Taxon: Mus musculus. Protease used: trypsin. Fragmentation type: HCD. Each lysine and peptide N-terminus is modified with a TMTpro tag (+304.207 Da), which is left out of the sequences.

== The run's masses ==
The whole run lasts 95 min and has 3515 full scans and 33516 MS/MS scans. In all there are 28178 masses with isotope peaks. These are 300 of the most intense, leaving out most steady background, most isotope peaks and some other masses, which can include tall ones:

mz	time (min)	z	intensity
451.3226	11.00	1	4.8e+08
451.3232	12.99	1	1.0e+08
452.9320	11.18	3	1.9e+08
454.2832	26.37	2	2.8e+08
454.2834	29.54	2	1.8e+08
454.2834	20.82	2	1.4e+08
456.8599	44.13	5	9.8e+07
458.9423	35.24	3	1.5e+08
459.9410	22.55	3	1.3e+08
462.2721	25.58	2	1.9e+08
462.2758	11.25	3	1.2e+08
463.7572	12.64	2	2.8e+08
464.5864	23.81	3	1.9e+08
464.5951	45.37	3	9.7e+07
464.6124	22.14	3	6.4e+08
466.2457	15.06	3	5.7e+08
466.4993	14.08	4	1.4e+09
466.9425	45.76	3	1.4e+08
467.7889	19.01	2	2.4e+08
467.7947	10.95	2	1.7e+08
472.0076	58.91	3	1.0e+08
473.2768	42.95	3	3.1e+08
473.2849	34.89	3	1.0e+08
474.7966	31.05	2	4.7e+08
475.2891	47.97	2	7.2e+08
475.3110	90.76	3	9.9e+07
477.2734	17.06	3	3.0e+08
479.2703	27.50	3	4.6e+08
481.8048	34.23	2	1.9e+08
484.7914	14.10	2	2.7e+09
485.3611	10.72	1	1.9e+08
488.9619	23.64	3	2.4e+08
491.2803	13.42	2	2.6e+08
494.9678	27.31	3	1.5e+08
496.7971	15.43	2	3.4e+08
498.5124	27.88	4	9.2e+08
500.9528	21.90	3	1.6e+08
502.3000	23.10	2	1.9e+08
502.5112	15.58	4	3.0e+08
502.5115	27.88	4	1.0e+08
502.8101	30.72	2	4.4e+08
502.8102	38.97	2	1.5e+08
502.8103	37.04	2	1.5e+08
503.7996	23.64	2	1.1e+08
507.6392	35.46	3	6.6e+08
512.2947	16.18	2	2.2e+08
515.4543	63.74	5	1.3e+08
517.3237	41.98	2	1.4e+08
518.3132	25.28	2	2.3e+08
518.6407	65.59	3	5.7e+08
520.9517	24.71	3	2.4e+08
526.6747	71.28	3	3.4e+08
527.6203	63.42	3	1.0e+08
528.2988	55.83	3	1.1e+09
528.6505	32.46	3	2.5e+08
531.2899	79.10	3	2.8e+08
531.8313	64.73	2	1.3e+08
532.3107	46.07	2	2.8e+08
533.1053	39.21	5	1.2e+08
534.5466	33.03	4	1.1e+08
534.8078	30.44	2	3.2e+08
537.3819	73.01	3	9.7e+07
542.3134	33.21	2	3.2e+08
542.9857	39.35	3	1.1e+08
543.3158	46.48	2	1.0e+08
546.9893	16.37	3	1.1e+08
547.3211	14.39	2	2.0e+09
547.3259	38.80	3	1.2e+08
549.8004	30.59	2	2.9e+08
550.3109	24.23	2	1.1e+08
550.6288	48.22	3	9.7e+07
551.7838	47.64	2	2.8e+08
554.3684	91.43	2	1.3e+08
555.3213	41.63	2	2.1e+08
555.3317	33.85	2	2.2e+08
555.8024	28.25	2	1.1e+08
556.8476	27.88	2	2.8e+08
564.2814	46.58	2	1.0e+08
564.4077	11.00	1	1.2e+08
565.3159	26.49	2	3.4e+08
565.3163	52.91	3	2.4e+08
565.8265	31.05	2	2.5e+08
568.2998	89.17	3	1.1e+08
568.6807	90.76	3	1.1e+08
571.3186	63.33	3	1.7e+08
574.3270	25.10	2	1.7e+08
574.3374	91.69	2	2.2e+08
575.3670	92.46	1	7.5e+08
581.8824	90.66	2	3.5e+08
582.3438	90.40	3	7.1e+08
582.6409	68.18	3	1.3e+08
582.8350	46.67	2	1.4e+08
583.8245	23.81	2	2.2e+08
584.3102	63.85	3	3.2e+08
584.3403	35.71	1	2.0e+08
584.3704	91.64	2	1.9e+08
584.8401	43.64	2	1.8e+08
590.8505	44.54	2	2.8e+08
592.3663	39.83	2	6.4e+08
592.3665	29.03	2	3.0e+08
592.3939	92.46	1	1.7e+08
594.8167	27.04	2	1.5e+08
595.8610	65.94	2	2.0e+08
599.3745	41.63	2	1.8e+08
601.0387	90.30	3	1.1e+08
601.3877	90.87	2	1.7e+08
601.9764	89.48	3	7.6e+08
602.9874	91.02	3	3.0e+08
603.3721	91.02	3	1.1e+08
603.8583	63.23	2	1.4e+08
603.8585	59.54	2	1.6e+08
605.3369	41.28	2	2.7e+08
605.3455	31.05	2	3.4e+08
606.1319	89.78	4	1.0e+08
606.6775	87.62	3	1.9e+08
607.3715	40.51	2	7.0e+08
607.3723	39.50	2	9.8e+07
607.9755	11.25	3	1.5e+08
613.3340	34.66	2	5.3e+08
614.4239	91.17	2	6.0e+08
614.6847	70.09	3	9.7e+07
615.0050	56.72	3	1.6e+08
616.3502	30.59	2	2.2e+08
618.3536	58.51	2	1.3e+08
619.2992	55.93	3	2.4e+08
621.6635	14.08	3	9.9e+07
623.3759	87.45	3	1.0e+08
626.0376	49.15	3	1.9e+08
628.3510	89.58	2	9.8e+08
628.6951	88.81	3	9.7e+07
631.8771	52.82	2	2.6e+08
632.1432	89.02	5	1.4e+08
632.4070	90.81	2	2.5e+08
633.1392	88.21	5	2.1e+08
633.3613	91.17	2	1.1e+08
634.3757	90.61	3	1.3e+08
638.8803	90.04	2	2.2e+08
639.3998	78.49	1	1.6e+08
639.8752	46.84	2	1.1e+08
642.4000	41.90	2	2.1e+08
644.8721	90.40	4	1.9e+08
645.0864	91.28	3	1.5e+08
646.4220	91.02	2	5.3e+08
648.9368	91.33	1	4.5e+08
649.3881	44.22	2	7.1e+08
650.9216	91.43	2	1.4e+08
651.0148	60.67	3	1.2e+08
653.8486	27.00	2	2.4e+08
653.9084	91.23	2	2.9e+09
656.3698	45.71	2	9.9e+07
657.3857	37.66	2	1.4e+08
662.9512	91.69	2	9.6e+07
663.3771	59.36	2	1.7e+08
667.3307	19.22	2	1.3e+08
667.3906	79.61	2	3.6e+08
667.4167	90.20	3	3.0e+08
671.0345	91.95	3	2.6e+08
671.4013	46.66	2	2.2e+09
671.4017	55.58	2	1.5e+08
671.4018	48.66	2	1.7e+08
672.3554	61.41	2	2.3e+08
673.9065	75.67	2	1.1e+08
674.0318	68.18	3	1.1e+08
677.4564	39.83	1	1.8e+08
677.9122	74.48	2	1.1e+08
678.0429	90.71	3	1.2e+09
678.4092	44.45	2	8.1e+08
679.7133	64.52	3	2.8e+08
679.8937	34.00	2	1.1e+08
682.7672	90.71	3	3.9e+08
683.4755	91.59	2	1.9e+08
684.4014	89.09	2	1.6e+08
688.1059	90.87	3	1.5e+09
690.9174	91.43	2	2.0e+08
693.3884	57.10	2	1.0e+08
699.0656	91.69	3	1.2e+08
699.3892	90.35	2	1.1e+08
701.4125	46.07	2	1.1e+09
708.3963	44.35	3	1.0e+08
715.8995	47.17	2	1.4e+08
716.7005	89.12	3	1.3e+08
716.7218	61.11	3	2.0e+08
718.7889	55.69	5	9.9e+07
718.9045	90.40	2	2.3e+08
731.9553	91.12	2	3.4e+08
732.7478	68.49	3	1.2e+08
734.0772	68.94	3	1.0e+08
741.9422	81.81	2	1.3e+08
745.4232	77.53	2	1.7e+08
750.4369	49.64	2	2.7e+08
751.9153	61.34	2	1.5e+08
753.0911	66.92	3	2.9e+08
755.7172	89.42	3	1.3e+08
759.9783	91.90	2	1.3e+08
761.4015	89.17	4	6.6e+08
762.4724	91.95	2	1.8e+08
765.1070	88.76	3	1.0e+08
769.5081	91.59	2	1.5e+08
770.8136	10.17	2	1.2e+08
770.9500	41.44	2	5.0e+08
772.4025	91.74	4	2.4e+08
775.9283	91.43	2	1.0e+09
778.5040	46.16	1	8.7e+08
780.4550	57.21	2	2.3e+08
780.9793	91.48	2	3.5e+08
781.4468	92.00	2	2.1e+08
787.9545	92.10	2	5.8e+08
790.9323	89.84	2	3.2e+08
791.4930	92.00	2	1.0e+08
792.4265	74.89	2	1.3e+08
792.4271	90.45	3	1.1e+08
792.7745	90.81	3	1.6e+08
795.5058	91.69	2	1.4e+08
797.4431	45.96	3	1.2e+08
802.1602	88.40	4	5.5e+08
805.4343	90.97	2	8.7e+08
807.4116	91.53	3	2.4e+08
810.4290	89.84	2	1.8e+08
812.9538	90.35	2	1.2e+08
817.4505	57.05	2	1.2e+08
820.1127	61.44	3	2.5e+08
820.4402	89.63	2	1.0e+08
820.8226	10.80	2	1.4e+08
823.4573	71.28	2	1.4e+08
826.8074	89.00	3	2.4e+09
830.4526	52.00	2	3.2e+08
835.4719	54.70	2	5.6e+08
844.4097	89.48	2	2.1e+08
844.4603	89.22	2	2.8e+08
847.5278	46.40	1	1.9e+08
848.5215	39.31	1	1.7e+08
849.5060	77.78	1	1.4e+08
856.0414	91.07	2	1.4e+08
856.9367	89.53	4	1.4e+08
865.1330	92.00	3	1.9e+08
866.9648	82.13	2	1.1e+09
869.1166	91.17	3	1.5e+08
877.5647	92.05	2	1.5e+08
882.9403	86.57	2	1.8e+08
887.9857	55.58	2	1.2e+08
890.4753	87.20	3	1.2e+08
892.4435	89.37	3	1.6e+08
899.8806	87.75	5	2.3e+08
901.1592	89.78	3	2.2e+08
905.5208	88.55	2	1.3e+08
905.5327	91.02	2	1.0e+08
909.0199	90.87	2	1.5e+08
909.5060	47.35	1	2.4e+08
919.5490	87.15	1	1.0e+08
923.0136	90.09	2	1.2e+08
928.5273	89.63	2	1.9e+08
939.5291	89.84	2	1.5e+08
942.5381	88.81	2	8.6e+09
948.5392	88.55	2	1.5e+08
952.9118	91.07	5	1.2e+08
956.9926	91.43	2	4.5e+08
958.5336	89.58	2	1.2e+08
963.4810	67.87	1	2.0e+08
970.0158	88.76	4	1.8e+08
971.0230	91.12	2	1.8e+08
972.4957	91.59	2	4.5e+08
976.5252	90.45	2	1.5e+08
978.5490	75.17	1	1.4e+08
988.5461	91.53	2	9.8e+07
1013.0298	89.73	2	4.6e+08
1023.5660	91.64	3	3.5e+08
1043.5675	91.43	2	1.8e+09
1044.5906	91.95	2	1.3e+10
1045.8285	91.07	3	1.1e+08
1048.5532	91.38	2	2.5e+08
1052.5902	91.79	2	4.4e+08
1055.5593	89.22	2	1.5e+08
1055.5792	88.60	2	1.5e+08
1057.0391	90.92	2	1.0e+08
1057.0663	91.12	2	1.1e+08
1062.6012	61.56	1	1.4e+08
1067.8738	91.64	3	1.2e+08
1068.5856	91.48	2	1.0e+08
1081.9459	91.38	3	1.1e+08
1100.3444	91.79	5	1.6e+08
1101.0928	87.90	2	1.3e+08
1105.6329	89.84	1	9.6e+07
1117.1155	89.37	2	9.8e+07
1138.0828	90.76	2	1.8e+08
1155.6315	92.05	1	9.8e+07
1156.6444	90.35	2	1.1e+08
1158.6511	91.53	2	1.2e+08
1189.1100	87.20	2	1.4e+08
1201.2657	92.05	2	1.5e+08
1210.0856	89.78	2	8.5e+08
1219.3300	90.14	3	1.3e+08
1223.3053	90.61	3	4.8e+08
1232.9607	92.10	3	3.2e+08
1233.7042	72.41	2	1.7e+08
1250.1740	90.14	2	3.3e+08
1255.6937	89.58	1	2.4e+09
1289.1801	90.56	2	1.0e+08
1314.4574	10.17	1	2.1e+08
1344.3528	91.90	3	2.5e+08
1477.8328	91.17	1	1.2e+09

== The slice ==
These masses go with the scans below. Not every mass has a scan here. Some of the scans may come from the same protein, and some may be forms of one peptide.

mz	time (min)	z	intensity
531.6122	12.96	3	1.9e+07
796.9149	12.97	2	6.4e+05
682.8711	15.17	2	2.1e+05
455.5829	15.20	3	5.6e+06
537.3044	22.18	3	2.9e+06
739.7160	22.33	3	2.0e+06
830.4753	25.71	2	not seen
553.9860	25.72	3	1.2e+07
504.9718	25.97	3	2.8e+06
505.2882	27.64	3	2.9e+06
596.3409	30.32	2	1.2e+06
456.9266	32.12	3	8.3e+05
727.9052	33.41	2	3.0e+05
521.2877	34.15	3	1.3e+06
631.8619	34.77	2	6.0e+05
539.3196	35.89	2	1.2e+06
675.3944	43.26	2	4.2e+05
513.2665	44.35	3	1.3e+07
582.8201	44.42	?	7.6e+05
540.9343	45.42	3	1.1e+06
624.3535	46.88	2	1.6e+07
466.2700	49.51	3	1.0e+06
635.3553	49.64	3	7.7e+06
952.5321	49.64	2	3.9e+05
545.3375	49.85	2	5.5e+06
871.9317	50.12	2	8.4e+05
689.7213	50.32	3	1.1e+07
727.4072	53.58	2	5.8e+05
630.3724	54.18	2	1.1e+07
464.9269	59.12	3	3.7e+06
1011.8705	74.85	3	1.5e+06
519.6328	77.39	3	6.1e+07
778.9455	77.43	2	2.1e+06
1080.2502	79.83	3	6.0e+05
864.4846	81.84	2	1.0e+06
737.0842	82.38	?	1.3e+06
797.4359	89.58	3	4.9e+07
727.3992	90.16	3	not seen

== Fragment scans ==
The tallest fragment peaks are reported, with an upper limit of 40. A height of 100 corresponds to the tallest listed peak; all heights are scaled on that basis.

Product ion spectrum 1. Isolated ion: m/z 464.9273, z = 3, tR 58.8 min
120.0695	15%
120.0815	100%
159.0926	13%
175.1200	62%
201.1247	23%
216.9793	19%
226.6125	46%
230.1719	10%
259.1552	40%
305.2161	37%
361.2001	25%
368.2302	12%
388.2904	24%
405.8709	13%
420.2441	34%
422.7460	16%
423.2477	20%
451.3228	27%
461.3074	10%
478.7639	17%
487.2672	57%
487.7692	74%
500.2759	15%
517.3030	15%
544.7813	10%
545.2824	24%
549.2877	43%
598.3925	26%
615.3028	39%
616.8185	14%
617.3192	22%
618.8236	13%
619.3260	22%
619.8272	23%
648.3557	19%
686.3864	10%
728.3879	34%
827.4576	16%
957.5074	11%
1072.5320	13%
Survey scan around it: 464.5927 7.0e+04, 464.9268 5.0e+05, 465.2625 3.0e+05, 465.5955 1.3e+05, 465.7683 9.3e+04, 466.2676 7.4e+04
Proposed peptides:
1. DEVVERWR (65%)
2. DVEVERWR (10%)
Fragments explained for the first candidate: {"y1": 175.1200, "y7^2": 487.2672, "b2": 549.2877, "y3^2": 259.1552, "intact tag": 305.2161, "y5-NH3": 728.3879, "b1": 420.2441, "y2": 361.2001, "b3": 648.3557, "y6-NH3": 827.4576, "y6^2": 422.7460, "y3": 517.3030, "y3-NH3": 500.2759, "Imm-W": 159.0926}

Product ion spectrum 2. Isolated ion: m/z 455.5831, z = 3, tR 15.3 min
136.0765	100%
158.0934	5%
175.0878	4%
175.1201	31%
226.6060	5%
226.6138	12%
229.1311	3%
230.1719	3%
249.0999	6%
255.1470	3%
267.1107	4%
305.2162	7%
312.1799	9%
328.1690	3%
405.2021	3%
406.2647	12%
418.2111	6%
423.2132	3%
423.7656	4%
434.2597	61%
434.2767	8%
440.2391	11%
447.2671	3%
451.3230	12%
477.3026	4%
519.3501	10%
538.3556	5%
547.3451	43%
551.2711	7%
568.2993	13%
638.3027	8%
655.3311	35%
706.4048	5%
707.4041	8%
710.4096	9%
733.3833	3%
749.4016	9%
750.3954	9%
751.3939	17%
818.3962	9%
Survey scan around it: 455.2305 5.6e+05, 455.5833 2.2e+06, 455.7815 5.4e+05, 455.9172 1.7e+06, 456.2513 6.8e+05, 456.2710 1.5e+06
Proposed peptides:
1. ELYSQQHR (99%)
Peaks accounted for: {"Imm-Y": 136.0765, "b1": 434.2597, "b2": 547.3451, "y5": 655.3311, "y1": 175.1201, "y4": 568.2993, "a1": 406.2647, "y3": 440.2391, "a2": 519.3501, "y2": 312.1799, "b3": 710.4096, "y6": 818.3962, "y5-NH3": 638.3027, "y4-NH3": 551.2711, "intact tag": 305.2162, "y1-NH3": 158.0934, "y3-NH3": 423.2132, "y5^2": 328.1690}

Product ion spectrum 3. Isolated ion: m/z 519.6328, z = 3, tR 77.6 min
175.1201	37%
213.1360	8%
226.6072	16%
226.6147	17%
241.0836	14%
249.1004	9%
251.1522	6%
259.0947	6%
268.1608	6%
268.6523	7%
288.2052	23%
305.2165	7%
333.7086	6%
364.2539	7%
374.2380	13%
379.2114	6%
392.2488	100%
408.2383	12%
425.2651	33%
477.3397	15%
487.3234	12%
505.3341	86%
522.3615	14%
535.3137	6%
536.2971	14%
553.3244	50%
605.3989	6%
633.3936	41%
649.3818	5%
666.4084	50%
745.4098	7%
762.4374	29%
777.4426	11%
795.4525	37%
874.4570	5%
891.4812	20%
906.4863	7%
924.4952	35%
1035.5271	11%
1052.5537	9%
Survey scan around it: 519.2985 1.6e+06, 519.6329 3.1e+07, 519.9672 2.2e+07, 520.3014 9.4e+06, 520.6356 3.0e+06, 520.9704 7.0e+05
Proposed peptides:
1. SIQEELQHLR (99%)
Peaks accounted for: {"b1": 392.2488, "b2": 505.3341, "y5": 666.4084, "y4": 553.3244, "b3": 633.3936, "y6": 795.4525, "y1": 175.1201, "y7": 924.4952, "y3": 425.2651, "b4": 762.4374, "y2": 288.2052, "b5": 891.4812, "a2": 477.3397, "int EE-H2O": 241.0836, "y4-NH3": 536.2971, "b2-H2O": 487.3234, "y3-NH3": 408.2383, "y6-H2O": 777.4426, "y8-NH3": 1035.5271, "y8": 1052.5537, "y3^2": 213.1360, "b4-NH3": 745.4098, "intact tag": 305.2165, "a1": 364.2539, "y4-NH3^2": 268.6523, "y7-H2O": 906.4863, "int HL": 251.1522, "int LQH": 379.2114, "y4-H2O": 535.3137, "a3": 605.3989, "y5^2": 333.7086, "int EE": 259.0947, "b5-NH3": 874.4570, "y5-NH3": 649.3818}

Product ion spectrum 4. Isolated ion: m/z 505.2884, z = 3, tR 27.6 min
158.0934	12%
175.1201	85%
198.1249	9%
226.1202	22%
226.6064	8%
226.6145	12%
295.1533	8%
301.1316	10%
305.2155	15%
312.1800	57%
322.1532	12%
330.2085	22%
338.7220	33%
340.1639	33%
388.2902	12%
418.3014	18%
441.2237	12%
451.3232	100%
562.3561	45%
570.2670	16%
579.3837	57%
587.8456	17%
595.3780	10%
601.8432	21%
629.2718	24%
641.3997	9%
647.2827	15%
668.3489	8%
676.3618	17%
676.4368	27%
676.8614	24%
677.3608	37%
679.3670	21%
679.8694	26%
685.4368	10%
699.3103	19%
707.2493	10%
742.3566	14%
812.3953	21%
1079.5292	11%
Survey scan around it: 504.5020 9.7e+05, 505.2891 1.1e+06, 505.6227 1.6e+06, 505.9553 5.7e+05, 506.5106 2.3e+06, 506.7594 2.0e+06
Proposed peptides:
1. LQRLEEEHR (99%)
Peaks accounted for: {"y1": 175.1201, "y2": 312.1800, "b7^2": 601.8432, "y6": 812.3953, "y5": 699.3103, "b1": 418.3014, "y4": 570.2670, "intact tag": 305.2155, "y1-NH3": 158.0934, "y3": 441.2237, "y8-NH3": 1079.5292, "b3-NH3": 685.4368, "y2-NH3": 295.1533}

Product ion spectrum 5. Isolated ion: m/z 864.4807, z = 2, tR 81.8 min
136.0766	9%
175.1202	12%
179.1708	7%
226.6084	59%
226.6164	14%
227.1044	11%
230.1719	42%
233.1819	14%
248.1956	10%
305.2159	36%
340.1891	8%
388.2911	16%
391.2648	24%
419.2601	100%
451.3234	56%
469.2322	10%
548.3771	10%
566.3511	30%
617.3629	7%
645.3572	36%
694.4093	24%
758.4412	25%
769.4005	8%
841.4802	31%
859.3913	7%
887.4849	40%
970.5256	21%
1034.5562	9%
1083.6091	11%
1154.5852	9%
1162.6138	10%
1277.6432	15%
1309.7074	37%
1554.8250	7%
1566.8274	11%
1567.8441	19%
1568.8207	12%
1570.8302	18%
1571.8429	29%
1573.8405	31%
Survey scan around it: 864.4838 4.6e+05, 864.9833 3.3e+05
Proposed peptides:
1. NPELEFQDK (99%)
Peaks accounted for: {"b1": 419.2601, "y1": 451.3234, "b5": 887.4849, "y8": 1309.7074, "intact tag": 305.2159, "b3": 645.3572, "y4": 841.4802, "y2": 566.3511, "b4": 758.4412, "a1": 391.2648, "y3": 694.4093, "y5": 970.5256, "b8": 1277.6432, "int PE": 227.1044, "y6": 1083.6091, "b7": 1162.6138, "int PELE": 469.2322, "b6": 1034.5562, "int PEL": 340.1891, "a3": 617.3629}

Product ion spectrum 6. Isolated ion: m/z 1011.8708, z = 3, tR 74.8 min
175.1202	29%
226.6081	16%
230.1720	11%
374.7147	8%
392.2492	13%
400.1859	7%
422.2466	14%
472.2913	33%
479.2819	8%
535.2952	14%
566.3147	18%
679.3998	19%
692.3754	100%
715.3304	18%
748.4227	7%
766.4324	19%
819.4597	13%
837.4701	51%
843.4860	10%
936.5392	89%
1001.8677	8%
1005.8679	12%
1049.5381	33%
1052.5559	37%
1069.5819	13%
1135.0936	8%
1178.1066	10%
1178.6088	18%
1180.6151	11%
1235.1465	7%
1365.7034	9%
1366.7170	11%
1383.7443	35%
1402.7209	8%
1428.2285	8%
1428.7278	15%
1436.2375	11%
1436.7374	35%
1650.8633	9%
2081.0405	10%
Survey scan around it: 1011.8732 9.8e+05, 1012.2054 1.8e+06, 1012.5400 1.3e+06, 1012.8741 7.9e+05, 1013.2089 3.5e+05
Proposed peptides:
1. SSSISAVPSSQSLDSVQPEQSRPVTR (90%)
Peaks accounted for: {"y12^2": 692.3754, "b7": 936.5392, "b6": 837.4701, "y9-NH3": 1052.5559, "y12": 1383.7443, "y19^2": 1049.5381, "y4": 472.2913, "y1": 175.1202, "b5": 766.4324, "b4": 679.3998, "b3": 566.3147, "y22^2 13C": 1178.6088, "y7^2": 422.2466, "y9^2": 535.2952, "y9": 1069.5819, "b1": 392.2492, "b6-H2O": 819.4597, "prec-H2O^3": 1005.8679, "y12-NH3": 1366.7170, "y10-NH3": 1180.6151, "y19-NH3": 2081.0405, "y22^2": 1178.1066, "y7": 843.4860, "b14": 1650.8633, "b2": 479.2819, "b5-H2O": 748.4227, "int PSSQ": 400.1859}

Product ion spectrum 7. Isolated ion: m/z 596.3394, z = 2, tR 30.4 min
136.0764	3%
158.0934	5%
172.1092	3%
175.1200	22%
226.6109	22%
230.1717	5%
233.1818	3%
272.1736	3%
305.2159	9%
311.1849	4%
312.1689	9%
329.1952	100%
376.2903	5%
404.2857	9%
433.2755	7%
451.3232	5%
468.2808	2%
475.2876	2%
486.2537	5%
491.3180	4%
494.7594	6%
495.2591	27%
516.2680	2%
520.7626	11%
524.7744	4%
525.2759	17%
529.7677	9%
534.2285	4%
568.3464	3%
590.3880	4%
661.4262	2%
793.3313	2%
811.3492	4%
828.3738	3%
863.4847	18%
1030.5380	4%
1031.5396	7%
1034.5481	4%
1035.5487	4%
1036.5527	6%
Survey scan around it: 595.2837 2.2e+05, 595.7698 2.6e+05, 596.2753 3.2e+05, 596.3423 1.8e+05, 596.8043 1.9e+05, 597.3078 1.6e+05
Proposed peptides:
1. VSVASDPGR (80%)
Peaks accounted for: {"y3": 329.1952, "y1": 175.1200, "b6": 863.4847, "y3-NH3": 312.1689, "b1": 404.2857, "intact tag": 305.2159, "a1": 376.2903, "y1-NH3": 158.0934, "y3-H2O": 311.1849, "b3": 590.3880, "b2": 491.3180, "b4": 661.4262}

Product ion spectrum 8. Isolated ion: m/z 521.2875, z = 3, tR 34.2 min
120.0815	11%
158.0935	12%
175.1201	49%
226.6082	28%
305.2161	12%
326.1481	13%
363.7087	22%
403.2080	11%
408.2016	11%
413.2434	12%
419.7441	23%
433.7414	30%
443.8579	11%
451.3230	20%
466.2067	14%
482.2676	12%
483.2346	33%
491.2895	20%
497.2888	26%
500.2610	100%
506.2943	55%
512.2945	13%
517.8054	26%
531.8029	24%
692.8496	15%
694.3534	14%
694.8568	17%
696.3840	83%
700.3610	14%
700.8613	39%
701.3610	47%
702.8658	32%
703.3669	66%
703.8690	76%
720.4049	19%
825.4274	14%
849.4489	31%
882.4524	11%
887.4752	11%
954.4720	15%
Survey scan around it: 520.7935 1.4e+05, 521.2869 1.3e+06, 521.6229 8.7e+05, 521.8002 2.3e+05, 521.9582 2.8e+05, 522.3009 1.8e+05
Proposed peptides:
1. FREEPVPGGNR (99%)
Peaks accounted for: {"y5": 500.2610, "y7": 696.3840, "y1": 175.1201, "y5-NH3": 483.2346, "b4-NH3": 849.4489, "b4^2": 433.7414, "b6^2": 531.8029, "b3-NH3": 720.4049, "y9": 954.4720, "y8": 825.4274, "int PGGN": 326.1481, "b5^2": 482.2676, "y1-NH3": 158.0935, "intact tag": 305.2161, "Imm-F": 120.0815, "y4": 403.2080}

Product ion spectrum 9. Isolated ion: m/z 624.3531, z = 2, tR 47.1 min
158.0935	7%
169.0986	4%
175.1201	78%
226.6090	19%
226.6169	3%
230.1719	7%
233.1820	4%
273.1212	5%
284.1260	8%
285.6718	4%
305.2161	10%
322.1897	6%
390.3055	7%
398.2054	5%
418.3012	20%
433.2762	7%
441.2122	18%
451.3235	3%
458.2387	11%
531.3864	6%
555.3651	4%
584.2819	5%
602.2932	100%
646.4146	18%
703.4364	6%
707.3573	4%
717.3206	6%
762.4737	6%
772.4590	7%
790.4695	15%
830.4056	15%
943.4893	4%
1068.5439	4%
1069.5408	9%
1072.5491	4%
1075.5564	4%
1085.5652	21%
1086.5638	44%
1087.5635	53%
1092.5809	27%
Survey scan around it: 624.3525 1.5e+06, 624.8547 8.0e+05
Proposed peptides:
1. IIDGSPADR (99%)
Peaks accounted for: {"y6": 602.2932, "y1": 175.1201, "b1": 418.3012, "b3": 646.4146, "y4-NH3": 441.2122, "b5": 790.4695, "y8": 830.4056, "y4": 458.2387, "intact tag": 305.2161, "int PAD": 284.1260, "b5-H2O": 772.4590, "y1-NH3": 158.0935, "a1": 390.3055, "b2": 531.3864, "a5": 762.4737, "y7": 717.3206, "b4": 703.4364, "y2-NH3": 273.1212, "y6-H2O": 584.2819, "int PA": 169.0986}

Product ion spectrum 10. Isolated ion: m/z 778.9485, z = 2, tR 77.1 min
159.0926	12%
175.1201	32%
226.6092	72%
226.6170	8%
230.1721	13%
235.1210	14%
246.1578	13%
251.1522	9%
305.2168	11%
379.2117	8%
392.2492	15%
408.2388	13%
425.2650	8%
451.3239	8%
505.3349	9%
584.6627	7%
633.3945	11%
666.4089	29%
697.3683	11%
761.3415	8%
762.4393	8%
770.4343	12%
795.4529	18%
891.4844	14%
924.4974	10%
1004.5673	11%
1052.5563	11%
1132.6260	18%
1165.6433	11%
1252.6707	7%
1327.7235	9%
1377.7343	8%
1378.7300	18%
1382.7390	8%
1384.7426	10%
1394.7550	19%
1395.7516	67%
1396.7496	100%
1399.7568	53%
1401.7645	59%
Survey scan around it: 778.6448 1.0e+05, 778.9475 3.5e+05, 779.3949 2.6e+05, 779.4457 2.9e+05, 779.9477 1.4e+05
The same neutral mass as scan 3, in a different charge state. The peaks in common include that scan's b4, b5, y1, y3, y5, y6, y7 and y8.
Proposed peptides:
1. SIQEELQHLR (99%)
Peaks accounted for: {"y1": 175.1201, "y5": 666.4089, "b7": 1132.6260, "y6": 795.4529, "b1": 392.2492, "b5": 891.4844, "y3-NH3": 408.2388, "prec-NH3^2": 770.4343, "y8": 1052.5563, "b3": 633.3945, "y9": 1165.6433, "b6": 1004.5673, "intact tag": 305.2168, "y7": 924.4974, "b2": 505.3349, "y3": 425.2650, "b4": 762.4393, "int LQH": 379.2117, "b8-NH3": 1252.6707}

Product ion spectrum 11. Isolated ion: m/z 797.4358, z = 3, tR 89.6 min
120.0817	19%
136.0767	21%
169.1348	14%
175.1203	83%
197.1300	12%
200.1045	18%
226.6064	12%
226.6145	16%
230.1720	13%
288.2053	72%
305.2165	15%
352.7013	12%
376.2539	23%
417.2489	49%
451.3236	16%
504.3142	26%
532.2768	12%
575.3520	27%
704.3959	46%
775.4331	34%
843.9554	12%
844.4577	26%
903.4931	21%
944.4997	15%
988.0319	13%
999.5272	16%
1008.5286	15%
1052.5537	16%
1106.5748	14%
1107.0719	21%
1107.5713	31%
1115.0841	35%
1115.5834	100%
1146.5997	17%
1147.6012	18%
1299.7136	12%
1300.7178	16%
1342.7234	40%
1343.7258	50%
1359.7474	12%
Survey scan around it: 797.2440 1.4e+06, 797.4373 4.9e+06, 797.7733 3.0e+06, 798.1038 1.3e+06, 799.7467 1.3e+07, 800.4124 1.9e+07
Proposed peptides:
1. AQAEAQQPVFNTLRDELR (99%)
Peaks accounted for: {"y1": 175.1203, "y2": 288.2053, "y11-NH3 13C": 1343.7258, "y3": 417.2489, "b4": 704.3959, "y11-NH3": 1342.7234, "b5": 775.4331, "b3": 575.3520, "b2": 504.3142, "b1": 376.2539, "b6": 903.4931, "Imm-F": 120.0817, "y9-NH3 13C": 1147.6012, "int QA": 200.1045, "y9-NH3": 1146.5997, "y8-NH3": 999.5272, "intact tag": 305.2165, "int PV-CO": 169.1348, "int PV": 197.1300, "y14^2": 843.9554, "y4": 532.2768, "y11": 1359.7474}

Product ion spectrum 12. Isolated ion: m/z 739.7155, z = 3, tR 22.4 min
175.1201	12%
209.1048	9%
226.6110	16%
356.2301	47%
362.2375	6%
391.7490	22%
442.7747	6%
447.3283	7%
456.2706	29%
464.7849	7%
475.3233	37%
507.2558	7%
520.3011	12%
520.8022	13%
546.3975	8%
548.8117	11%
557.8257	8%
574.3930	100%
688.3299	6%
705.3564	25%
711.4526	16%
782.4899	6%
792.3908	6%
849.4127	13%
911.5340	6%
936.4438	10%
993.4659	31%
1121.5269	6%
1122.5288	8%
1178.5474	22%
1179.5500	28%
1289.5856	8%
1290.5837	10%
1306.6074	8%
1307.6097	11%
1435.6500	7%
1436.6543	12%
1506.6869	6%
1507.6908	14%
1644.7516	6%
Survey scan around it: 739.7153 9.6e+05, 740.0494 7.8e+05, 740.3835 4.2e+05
Proposed peptides:
1. GLVHAEQGQGSGSPTGSSTR (99%)
Peaks accounted for: {"b3": 574.3930, "b4^2": 356.2301, "b2": 475.3233, "y11": 993.4659, "b6^2": 456.2706, "y13 13C": 1179.5500, "y7": 705.3564, "y13": 1178.5474, "b5^2": 391.7490, "b4": 711.4526, "y9": 849.4127, "b7^2 13C": 520.8022, "y1": 175.1201, "b7^2": 520.3011, "y14 13C": 1307.6097, "b8^2": 548.8117, "y10": 936.4438, "y14-NH3 13C": 1290.5837, "int HA": 209.1048, "y14-NH3": 1289.5856, "a3": 546.3975, "y14": 1306.6074, "y12 13C": 1122.5288, "y5": 507.2558, "y15": 1435.6500, "a2": 447.3283, "b5": 782.4899, "y8": 792.3908, "y7-NH3": 688.3299, "y12": 1121.5269, "b6": 911.5340, "b1": 362.2375, "y16": 1506.6869}

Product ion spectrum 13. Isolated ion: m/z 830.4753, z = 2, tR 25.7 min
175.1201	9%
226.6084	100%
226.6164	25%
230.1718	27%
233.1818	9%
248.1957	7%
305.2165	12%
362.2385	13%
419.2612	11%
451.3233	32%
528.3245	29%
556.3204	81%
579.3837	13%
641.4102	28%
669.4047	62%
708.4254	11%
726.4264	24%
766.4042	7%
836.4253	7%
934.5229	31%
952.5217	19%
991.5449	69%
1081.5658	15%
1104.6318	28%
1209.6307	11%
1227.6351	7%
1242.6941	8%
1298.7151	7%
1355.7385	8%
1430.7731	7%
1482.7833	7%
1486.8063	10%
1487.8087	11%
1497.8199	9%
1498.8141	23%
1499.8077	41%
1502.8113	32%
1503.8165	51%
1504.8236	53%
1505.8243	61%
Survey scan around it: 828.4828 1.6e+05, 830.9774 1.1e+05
Proposed peptides:
1. GGHIGPEEQK (99%)
Peaks accounted for: {"b3": 556.3204, "y6": 991.5449, "b4": 669.4047, "y1": 451.3233, "y5": 934.5229, "a3": 528.3245, "y7": 1104.6318, "a4": 641.4102, "b5": 726.4264, "b7": 952.5217, "b8": 1081.5658, "b1": 362.2385, "y2": 579.3837, "intact tag": 305.2165, "y3": 708.4254, "b2": 419.2612, "b9": 1209.6307, "y9": 1298.7151}

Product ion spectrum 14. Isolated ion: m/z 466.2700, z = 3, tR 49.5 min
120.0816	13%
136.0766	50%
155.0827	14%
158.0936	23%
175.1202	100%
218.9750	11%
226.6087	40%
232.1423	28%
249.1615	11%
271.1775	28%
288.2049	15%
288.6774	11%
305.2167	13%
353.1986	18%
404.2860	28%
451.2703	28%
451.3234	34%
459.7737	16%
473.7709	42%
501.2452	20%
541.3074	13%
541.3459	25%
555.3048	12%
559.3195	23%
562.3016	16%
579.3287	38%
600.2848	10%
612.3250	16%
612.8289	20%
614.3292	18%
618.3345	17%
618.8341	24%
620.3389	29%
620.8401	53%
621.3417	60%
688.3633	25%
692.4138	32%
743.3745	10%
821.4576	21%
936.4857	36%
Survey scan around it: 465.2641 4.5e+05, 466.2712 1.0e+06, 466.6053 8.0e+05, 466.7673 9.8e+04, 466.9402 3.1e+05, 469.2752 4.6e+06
Proposed peptides:
1. RDELQYLR (99%)
Peaks accounted for: {"y1": 175.1202, "Imm-Y": 136.0766, "b5^2": 473.7709, "y4": 579.3287, "y7": 936.4857, "y5": 692.4138, "y2-NH3": 271.1775, "y3": 451.2703, "b3-NH3": 688.3633, "y1-NH3": 158.0936, "b2-NH3": 559.3195, "y6": 821.4576, "b3^2": 353.1986, "y4-NH3": 562.3016, "y2": 288.2049, "intact tag": 305.2167, "b6^2": 555.3048, "b2^2": 288.6774}

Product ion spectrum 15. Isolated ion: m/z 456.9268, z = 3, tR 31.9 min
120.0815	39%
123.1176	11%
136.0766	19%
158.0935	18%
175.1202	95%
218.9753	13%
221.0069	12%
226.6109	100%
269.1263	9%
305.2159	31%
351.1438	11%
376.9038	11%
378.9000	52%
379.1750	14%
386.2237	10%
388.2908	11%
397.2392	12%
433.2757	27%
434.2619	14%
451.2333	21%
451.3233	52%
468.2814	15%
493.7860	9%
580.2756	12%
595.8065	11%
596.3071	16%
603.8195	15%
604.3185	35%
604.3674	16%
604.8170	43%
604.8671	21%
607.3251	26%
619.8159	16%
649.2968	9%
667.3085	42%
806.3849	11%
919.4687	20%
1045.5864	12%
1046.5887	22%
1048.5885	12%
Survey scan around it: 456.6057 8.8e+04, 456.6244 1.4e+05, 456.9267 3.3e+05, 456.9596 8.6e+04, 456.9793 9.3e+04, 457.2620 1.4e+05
Proposed peptides:
1. QLRSEFER (99%)
Peaks accounted for: {"y1": 175.1202, "y5": 667.3085, "Imm-F": 120.0815, "intact tag": 305.2159, "b1": 433.2757, "y3": 451.2333, "y7-NH3": 919.4687, "y1-NH3": 158.0935, "b6-NH3": 1048.5885, "y4": 580.2756, "y6-NH3": 806.3849, "y5-H2O": 649.2968}

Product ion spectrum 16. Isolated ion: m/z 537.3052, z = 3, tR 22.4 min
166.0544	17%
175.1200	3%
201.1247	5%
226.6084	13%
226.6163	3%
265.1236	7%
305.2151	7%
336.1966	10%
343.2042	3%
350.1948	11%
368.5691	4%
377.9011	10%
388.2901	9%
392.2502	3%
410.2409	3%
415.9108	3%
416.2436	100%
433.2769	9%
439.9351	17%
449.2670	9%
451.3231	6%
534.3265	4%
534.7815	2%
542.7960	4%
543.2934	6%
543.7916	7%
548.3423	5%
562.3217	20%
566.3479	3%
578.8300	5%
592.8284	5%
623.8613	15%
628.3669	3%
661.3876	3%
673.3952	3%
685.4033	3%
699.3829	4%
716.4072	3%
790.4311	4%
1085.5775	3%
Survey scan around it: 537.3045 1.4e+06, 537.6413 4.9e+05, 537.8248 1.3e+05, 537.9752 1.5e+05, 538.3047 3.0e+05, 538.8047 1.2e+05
Proposed peptides:
1. QEHKDVVM[Oxidation] (99%)
Peaks accounted for: {"b2": 562.3217, "y1": 166.0544, "b5^2": 623.8613, "b3^2": 350.1948, "b1": 433.2769, "intact tag": 305.2151, "y2": 265.1236, "y2-CH4SO": 201.1247, "b3": 699.3829, "a2": 534.3265, "b6^2": 673.3952, "b4^2": 566.3479, "int HKD": 685.4033}

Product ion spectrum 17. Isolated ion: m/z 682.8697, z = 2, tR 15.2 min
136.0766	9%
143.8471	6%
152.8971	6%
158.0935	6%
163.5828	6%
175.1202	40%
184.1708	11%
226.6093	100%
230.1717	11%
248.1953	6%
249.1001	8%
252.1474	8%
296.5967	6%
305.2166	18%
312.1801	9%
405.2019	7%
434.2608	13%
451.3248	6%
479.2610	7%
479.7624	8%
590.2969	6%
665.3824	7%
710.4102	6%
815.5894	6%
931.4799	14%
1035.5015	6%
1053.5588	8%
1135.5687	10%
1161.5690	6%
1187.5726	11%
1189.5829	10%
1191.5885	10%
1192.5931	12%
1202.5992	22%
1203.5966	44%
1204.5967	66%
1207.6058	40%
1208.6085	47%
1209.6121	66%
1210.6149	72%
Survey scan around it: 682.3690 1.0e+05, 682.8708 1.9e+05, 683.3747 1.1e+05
Same neutral mass as scan 2, at another charge and at about the same time. The peaks in common include that scan's b1, b3, y1 and y2.
Proposed peptides:
1. ELYSQQHR (90%)
Peaks accounted for: {"y1": 175.1202, "intact tag": 305.2166, "y7": 931.4799, "b1": 434.2608, "y2": 312.1801, "Imm-Y": 136.0766, "b6": 1053.5588, "b3": 710.4102, "y1-NH3": 158.0935}

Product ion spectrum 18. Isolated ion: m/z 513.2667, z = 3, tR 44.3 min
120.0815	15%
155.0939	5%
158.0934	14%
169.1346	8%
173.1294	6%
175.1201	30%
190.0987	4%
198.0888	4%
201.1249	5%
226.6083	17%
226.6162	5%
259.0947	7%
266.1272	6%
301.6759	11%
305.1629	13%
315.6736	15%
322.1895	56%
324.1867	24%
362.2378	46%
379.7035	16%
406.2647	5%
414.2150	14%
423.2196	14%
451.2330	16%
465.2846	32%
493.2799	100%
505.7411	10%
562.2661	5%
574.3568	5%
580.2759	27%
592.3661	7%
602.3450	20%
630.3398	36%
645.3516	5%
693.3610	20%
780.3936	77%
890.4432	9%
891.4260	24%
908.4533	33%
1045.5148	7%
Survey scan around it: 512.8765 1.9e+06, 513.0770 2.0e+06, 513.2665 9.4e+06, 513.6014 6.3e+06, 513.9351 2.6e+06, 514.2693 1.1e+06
Proposed peptides:
1. GMHQSIEEFR (99%)
Peaks accounted for: {"b2": 493.2799, "y6": 780.3936, "y2": 322.1895, "b1": 362.2378, "b3": 630.3398, "y7": 908.4533, "a2": 465.2846, "y1": 175.1201, "y4": 580.2759, "y7-NH3": 891.4260, "a3": 602.3450, "y5": 693.3610, "b4^2": 379.7035, "y3": 451.2330, "b3^2": 315.6736, "Imm-F": 120.0815, "b5-H2O^2": 414.2150, "b5^2": 423.2196, "y1-NH3": 158.0934, "y2-NH3": 305.1629, "y7-H2O": 890.4432, "int EE": 259.0947, "y8": 1045.5148, "int HQ": 266.1272, "int SI-CO": 173.1294, "y4-H2O": 562.2661, "int SI": 201.1249}

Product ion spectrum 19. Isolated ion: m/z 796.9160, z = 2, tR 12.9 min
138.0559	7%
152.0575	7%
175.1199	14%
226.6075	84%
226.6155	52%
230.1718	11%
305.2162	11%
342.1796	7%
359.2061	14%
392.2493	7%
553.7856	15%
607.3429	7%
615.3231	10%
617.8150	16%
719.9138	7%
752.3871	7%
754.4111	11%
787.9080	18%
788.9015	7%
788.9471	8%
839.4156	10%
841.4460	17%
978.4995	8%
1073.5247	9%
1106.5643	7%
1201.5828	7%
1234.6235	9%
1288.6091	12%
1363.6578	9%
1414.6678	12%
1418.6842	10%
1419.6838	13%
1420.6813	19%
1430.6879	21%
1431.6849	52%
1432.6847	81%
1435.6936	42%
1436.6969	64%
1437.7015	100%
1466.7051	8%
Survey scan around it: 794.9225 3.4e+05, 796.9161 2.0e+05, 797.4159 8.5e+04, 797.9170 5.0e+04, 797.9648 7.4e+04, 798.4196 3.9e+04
Proposed peptides:
1. SQSFSHQQPSR (99%)
Peaks accounted for: {"prec-H2O^2": 787.9080, "b5": 841.4460, "b8^2": 617.8150, "b7^2": 553.7856, "y1": 175.1199, "y3": 359.2061, "intact tag": 305.2162, "b4": 754.4111, "y7": 839.4156, "y5": 615.3231, "y9": 1073.5247, "b8": 1234.6235, "b6": 978.4995, "y3-NH3": 342.1796, "b7": 1106.5643, "b1": 392.2493, "y10": 1201.5828, "y6": 752.3871, "b3": 607.3429}

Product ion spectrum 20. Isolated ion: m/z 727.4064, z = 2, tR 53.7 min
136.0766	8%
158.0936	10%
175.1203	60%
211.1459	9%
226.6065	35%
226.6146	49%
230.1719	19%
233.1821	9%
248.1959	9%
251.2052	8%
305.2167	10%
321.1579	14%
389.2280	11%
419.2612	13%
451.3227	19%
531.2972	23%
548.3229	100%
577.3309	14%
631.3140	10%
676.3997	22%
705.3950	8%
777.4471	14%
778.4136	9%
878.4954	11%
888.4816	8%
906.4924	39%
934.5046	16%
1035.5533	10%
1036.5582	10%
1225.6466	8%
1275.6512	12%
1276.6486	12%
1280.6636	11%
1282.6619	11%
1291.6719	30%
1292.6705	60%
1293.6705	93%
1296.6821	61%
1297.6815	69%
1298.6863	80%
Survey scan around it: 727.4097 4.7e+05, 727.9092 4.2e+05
Proposed peptides:
1. NTGVTEPLYR (99%)
Peaks accounted for: {"y4": 548.3229, "y1": 175.1203, "b6": 906.4924, "y4-NH3": 531.2972, "b4": 676.3997, "y8": 934.5046, "b5": 777.4471, "y2-NH3": 321.1579, "b3": 577.3309, "b1": 419.2612, "a6": 878.4954, "y9 13C": 1036.5582, "y1-NH3": 158.0936, "intact tag": 305.2167, "y9": 1035.5533, "y6": 778.4136, "Imm-Y": 136.0766, "b6-H2O": 888.4816}

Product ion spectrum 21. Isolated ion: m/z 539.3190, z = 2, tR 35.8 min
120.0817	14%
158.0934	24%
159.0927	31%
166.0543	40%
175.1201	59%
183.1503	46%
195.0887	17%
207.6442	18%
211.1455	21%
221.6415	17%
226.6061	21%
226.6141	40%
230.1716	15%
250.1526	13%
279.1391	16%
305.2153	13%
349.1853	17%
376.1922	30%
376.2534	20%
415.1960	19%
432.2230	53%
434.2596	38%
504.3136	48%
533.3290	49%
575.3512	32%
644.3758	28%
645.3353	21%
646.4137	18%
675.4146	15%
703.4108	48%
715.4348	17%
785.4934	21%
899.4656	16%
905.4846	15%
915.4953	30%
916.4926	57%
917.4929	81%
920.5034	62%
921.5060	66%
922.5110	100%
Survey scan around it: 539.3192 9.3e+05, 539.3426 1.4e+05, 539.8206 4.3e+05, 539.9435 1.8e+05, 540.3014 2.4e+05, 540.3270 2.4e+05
Proposed peptides:
1. EVPVSSR (90%)
Peaks accounted for: {"y1": 175.1201, "b2": 533.3290, "b1": 434.2596, "y6": 644.3758, "y1-NH3": 158.0934, "y3": 349.1853, "intact tag": 305.2153}

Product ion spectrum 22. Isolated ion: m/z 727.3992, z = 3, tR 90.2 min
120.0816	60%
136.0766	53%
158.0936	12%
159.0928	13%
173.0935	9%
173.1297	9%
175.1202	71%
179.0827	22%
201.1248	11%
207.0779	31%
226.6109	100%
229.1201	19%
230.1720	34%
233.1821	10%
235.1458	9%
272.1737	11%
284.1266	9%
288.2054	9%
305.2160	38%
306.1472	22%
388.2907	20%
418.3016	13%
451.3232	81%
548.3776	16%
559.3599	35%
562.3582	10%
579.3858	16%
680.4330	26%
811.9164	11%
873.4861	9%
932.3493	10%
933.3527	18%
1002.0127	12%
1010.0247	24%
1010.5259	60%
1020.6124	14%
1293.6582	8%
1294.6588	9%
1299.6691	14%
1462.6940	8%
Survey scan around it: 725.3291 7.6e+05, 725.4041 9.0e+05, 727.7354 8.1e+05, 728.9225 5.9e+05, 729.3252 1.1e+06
Proposed peptides:
1. LEVERDNFAQDLGTLR (90%)
Peaks accounted for: {"y1": 175.1202, "Imm-F": 120.0816, "intact tag": 305.2160, "y5": 559.3599, "b1": 418.3016, "y1-NH3": 158.0936, "y2": 288.2054, "y8": 873.4861}

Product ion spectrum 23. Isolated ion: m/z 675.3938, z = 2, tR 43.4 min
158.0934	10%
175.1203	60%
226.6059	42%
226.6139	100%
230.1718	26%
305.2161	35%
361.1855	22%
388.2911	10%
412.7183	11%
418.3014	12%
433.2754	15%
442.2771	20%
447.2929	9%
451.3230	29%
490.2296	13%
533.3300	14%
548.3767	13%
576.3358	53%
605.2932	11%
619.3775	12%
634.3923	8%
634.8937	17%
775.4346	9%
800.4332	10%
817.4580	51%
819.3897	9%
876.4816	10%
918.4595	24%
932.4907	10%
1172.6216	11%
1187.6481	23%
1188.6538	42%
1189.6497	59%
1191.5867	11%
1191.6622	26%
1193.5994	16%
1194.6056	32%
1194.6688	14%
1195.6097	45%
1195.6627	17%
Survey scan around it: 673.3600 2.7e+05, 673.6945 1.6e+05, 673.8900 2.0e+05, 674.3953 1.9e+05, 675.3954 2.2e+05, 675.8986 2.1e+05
Proposed peptides:
1. IDQNTVVTR (99%)
Peaks accounted for: {"y1": 175.1203, "y7": 817.4580, "intact tag": 305.2161, "b2": 533.3300, "b1": 418.3014, "b5": 876.4816, "y1-NH3": 158.0934, "y8": 932.4907, "y7-NH3": 800.4332, "b4": 775.4346}

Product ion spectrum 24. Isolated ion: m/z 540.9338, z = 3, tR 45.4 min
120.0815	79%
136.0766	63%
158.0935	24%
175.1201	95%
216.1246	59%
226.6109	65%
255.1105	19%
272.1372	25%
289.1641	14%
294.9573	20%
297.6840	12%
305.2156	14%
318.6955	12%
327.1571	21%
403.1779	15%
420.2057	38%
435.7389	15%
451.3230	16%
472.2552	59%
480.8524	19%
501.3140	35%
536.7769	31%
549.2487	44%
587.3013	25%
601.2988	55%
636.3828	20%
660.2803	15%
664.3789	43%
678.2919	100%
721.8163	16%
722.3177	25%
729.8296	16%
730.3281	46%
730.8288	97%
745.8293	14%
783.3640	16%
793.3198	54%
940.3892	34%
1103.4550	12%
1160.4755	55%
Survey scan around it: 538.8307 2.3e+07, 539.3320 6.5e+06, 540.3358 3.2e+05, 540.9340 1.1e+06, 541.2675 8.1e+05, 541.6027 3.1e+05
Proposed peptides:
1. RGYFDEEMNR (99%)
Peaks accounted for: {"y5": 678.2919, "y1": 175.1201, "Imm-F": 120.0815, "Imm-Y": 136.0766, "b5^2": 472.2552, "b7^2": 601.2988, "y9": 1160.4755, "y6": 793.3198, "y4": 549.2487, "b3-NH3": 664.3789, "y3": 420.2057, "b2-NH3": 501.3140, "y7": 940.3892, "b6^2": 536.7769, "y2-NH3": 272.1372, "y1-NH3": 158.0935, "y5-H2O": 660.2803, "y3-NH3": 403.1779, "y2": 289.1641, "intact tag": 305.2156, "y8": 1103.4550}

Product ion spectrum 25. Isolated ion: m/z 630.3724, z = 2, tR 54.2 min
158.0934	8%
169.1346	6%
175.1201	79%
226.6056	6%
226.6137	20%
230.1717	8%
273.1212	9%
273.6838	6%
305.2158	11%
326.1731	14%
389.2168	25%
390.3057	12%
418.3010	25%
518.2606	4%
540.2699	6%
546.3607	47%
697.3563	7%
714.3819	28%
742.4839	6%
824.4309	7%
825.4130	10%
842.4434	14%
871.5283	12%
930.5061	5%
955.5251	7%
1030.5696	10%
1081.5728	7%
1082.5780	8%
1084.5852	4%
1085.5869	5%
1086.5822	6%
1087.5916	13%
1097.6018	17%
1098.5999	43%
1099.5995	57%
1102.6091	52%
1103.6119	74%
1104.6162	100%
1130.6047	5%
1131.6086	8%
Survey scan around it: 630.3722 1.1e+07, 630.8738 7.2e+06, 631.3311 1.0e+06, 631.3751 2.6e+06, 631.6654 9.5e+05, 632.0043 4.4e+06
Proposed peptides:
1. IQPVEVDR (99%)
Peaks accounted for: {"y1": 175.1201, "b2": 546.3607, "y6": 714.3819, "b1": 418.3010, "y3": 389.2168, "y7": 842.4434, "int PVE": 326.1731, "b5": 871.5283, "a1": 390.3057, "intact tag": 305.2158, "y7-NH3": 825.4130, "y2-NH3": 273.1212, "y1-NH3": 158.0934, "y6-NH3": 697.3563, "y7-H2O": 824.4309, "b4": 742.4839, "int PVEVD": 540.2699, "y4": 518.2606}

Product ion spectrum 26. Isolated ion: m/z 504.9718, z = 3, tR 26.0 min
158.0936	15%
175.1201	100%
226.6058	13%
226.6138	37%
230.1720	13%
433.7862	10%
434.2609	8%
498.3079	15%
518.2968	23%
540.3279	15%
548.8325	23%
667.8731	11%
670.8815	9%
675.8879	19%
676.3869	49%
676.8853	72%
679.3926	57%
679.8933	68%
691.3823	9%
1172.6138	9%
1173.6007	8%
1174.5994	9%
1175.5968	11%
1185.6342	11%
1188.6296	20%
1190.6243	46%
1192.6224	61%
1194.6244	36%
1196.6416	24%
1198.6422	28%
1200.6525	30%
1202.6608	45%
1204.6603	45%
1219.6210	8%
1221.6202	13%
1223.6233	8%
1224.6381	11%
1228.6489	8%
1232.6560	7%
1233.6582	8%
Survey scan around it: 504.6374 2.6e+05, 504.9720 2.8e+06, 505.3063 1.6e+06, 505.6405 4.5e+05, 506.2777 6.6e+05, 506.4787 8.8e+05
Proposed peptides:
1. EKETLER (99%)
Peaks accounted for: {"y1": 175.1201, "y4": 518.2968, "b4^2": 548.8325, "y1-NH3": 158.0936, "b3^2": 498.3079, "y6^2": 540.3279, "b2^2": 433.7862, "b1": 434.2609}

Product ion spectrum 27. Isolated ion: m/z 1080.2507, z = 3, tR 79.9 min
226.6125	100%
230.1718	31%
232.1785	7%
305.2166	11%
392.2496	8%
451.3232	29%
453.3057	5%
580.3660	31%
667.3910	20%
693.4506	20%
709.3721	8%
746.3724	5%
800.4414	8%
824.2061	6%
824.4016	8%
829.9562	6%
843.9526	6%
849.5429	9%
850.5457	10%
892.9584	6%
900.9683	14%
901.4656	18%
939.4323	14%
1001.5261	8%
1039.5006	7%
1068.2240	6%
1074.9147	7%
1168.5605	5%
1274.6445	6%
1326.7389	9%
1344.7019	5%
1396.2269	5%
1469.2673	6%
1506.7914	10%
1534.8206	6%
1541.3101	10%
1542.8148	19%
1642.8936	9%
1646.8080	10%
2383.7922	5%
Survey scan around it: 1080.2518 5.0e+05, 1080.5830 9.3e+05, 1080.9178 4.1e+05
Proposed peptides:
1. STTDDDVQKSDISSSSQGVIEK (90%)
Peaks accounted for: {"y2": 580.3660, "y1": 451.3232, "y3": 693.4506, "b11^2 13C": 901.4656, "b6": 939.4323, "b11^2": 900.9683, "intact tag": 305.2166, "y5 13C": 850.5457, "y5": 849.5429, "b5": 824.4016, "b1": 392.2496, "b4": 709.3721}

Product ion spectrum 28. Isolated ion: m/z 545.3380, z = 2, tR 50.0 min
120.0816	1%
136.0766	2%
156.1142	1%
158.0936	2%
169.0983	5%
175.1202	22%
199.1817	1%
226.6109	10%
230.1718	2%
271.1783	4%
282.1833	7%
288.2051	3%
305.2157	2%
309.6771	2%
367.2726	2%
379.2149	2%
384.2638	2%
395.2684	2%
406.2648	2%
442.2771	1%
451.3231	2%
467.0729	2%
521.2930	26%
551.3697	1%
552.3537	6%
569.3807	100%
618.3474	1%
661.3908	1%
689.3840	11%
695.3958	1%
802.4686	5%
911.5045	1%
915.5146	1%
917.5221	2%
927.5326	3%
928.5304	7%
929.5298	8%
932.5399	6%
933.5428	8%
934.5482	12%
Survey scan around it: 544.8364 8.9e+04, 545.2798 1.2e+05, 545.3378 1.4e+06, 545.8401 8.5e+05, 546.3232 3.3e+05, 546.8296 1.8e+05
Proposed peptides:
1. TDPALLR (99%)
Peaks accounted for: {"y5": 569.3807, "b2": 521.2930, "y1": 175.1202, "b4": 689.3840, "int PAL": 282.1833, "y5-NH3": 552.3537, "int PA": 169.0983, "b5": 802.4686, "y2-NH3": 271.1783, "y2": 288.2051, "y1-NH3": 158.0936, "int PALL": 395.2684, "intact tag": 305.2157, "b1": 406.2648, "y3-NH3": 384.2638, "a4": 661.3908, "b3": 618.3474}

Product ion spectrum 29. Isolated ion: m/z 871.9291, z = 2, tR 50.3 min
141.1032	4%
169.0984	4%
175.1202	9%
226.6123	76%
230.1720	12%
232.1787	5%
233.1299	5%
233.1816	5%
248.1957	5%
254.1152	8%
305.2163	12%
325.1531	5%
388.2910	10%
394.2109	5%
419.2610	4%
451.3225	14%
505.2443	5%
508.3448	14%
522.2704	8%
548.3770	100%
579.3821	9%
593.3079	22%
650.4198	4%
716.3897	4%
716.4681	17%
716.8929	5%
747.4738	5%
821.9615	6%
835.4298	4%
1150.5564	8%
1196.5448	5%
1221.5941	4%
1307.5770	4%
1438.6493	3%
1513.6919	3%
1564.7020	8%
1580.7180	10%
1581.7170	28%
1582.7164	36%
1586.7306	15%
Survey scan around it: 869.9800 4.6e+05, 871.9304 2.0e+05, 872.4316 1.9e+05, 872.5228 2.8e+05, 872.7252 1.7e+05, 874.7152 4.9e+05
Proposed peptides:
1. NQGGSSWEAPYSR (90%)
Peaks accounted for: {"y5": 593.3079, "intact tag": 305.2163, "y1": 175.1202, "b8": 1150.5564, "y4": 522.2704, "y4-NH3": 505.2443, "y11": 1196.5448, "b6": 835.4298, "b9": 1221.5941, "b1": 419.2610, "y12-NH3": 1307.5770}

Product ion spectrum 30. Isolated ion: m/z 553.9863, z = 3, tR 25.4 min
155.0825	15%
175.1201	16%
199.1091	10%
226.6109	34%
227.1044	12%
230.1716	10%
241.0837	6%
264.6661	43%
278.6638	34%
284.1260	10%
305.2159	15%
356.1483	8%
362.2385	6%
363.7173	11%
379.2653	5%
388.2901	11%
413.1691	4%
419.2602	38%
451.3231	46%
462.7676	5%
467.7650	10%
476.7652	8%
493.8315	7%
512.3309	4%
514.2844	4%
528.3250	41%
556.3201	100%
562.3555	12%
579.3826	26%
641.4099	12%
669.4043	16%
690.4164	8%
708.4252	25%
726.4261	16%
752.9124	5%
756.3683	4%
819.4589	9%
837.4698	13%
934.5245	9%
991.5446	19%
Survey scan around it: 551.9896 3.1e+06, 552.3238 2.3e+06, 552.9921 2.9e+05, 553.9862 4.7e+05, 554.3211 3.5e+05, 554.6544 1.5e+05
The same neutral mass as scan 13, at another charge and at about the same time. Shared peaks include scan 13's b3, b4, b5, y1, y2, y3, y5 and y6.
Proposed peptides:
1. GGHIGPEEQK (99%)
Peaks accounted for: {"b3": 556.3201, "y1": 451.3231, "a3": 528.3250, "b2": 419.2602, "b3^2": 278.6638, "y2": 579.3826, "y3": 708.4252, "y6": 991.5446, "b4": 669.4043, "b5": 726.4261, "intact tag": 305.2159, "int GP": 155.0825, "y4": 837.4698, "y2-NH3": 562.3555, "int PE": 227.1044, "a4": 641.4099, "b5^2": 363.7173, "int PE-CO": 199.1091, "int GPE": 284.1260, "y5^2": 467.7650, "y5": 934.5245, "y4-H2O": 819.4589, "y3-H2O": 690.4164, "b7^2": 476.7652, "int PEE": 356.1483, "b1": 362.2385, "int GPEE": 413.1691}

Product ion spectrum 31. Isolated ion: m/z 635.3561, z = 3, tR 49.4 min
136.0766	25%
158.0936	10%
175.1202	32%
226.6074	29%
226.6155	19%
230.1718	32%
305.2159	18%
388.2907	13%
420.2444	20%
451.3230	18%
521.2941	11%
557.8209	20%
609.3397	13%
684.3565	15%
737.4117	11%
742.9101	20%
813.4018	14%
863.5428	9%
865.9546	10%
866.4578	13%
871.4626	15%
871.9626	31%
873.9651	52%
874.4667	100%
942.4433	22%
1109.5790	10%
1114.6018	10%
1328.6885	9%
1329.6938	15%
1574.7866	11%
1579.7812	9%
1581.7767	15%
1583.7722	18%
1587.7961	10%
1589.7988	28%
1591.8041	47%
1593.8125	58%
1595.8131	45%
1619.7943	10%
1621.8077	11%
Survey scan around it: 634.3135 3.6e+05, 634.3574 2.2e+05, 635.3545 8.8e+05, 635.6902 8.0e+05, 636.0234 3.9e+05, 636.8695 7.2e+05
Proposed peptides:
1. DTYEEVKQAGR (99%)
Peaks accounted for: {"y1": 175.1202, "Imm-Y": 136.0766, "b5": 942.4433, "b1": 420.2444, "y10^2": 742.9101, "intact tag": 305.2159, "b3": 684.3565, "b4": 813.4018, "b7^2": 737.4117, "b2": 521.2941, "y1-NH3": 158.0936, "y5": 863.5428}

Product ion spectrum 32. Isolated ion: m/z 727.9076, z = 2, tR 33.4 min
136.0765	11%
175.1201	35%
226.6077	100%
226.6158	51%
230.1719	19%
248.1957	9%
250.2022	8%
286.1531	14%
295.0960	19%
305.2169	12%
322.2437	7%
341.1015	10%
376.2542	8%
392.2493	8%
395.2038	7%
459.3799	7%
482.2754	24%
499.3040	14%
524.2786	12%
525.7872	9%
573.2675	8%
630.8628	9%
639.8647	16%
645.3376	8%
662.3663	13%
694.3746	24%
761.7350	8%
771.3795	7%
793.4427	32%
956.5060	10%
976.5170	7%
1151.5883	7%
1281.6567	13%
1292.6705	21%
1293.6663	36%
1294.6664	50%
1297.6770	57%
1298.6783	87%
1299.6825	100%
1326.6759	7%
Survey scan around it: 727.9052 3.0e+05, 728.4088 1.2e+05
Proposed peptides:
1. SSSQVYPVQR (99%)
Peaks accounted for: {"y1": 175.1201, "b5": 793.4427, "y4-NH3": 482.2754, "b4": 694.3746, "y2-NH3": 286.1531, "y4": 499.3040, "y5": 662.3663, "intact tag": 305.2169, "Imm-Y": 136.0765, "b6": 956.5060, "b1": 392.2493, "y5-NH3": 645.3376}

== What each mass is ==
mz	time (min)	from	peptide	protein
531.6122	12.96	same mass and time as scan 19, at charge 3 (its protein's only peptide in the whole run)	SQSFSHQQPSR	Trappc14 (rests on one peptide)
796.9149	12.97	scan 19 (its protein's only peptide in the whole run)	SQSFSHQQPSR	Trappc14 (rests on one peptide)
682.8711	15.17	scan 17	ELYSQQHR	Ncoa1
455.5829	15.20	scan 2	ELYSQQHR	Ncoa1
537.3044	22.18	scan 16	QEHKDVVM[Oxidation]	Gfap
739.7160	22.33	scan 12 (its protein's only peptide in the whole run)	GLVHAEQGQGSGSPTGSSTR	Ccdc51 (rests on one peptide)
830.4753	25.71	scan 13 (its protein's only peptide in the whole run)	GGHIGPEEQK	Rin1 (rests on one peptide)
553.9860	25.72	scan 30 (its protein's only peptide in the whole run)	GGHIGPEEQK	Rin1 (rests on one peptide)
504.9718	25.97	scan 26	EKETLER	Mtus2 (or a close relative)
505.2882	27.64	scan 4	LQRLEEEHR	Plec
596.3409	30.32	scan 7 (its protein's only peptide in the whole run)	VSVASDPGR (uncertain)	Unc79, if the peptide is right (rests on one peptide)
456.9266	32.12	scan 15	QLRSEFER	Plec
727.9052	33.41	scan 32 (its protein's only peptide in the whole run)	SSSQVYPVQR	Cpn1 (rests on one peptide)
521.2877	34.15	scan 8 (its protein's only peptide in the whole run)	FREEPVPGGNR	Mettl23 (rests on one peptide)
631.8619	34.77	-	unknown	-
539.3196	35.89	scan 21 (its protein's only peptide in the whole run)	EVPVSSR	Klrk1 (rests on one peptide)
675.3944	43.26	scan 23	IDQNTVVTR	Mtus2
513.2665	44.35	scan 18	GMHQSIEEFR	Plec
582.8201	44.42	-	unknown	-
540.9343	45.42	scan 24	RGYFDEEMNR	Plec
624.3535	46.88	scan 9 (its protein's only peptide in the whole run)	IIDGSPADR	Magi2 (rests on one peptide)
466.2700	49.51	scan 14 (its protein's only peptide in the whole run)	RDELQYLR	Snx14 (rests on one peptide)
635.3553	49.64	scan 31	DTYEEVKQAGR	Pcyt2
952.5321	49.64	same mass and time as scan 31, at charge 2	DTYEEVKQAGR	Pcyt2
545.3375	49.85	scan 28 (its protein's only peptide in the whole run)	TDPALLR	Sarm1 (rests on one peptide)
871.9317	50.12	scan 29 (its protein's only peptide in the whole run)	NQGGSSWEAPYSR	Znf326 (rests on one peptide)
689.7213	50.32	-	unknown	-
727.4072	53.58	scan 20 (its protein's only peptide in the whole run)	NTGVTEPLYR	Marf1 (rests on one peptide)
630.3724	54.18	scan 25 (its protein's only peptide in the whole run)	IQPVEVDR	Gldc (rests on one peptide)
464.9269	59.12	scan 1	DEVVERWR (uncertain)	-
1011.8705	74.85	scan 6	SSSISAVPSSQSLDSVQPEQSRPVTR	Mtus2
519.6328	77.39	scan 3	SIQEELQHLR	Plec
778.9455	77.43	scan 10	SIQEELQHLR	Plec
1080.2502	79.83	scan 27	STTDDDVQKSDISSSSQGVIEK	Ncoa1
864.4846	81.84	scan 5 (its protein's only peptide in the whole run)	NPELEFQDK	Phkb (rests on one peptide)
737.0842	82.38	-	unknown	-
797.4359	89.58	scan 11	AQAEAQQPVFNTLRDELR	Plec
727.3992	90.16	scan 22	LEVERDNFAQDLGTLR	Gfap

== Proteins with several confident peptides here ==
- Scans 2, 17 and 27: 2 peptides of Nuclear receptor coactivator 1 (Ncoa1, P70365). These scans cover residues 88-109 and 1121-1128 of its 1447 residues.
- Scans 3, 4, 10, 11, 15, 18 and 24: 6 peptides of Plectin (Plec, Q9QXS1). These scans cover residues 531-538, 705-714, 1282-1299, 1562-1571, 2743-2751 and 2976-2985 of its 4691 residues.
- Scans 6, 23 and 26: 3 peptides of Microtubule-associated tumor suppressor candidate 2 homolog (Mtus2, Q3UHD3). These scans cover residues 841-866, 1058-1064 and 1275-1283 of its 1353 residues. 1 of the peptides could also come from a close relative.
- Scans 16 and 22: 2 peptides of Glial fibrillary acidic protein (Gfap, P03995). These scans cover residues 134-149 and 423-430 of its 430 residues.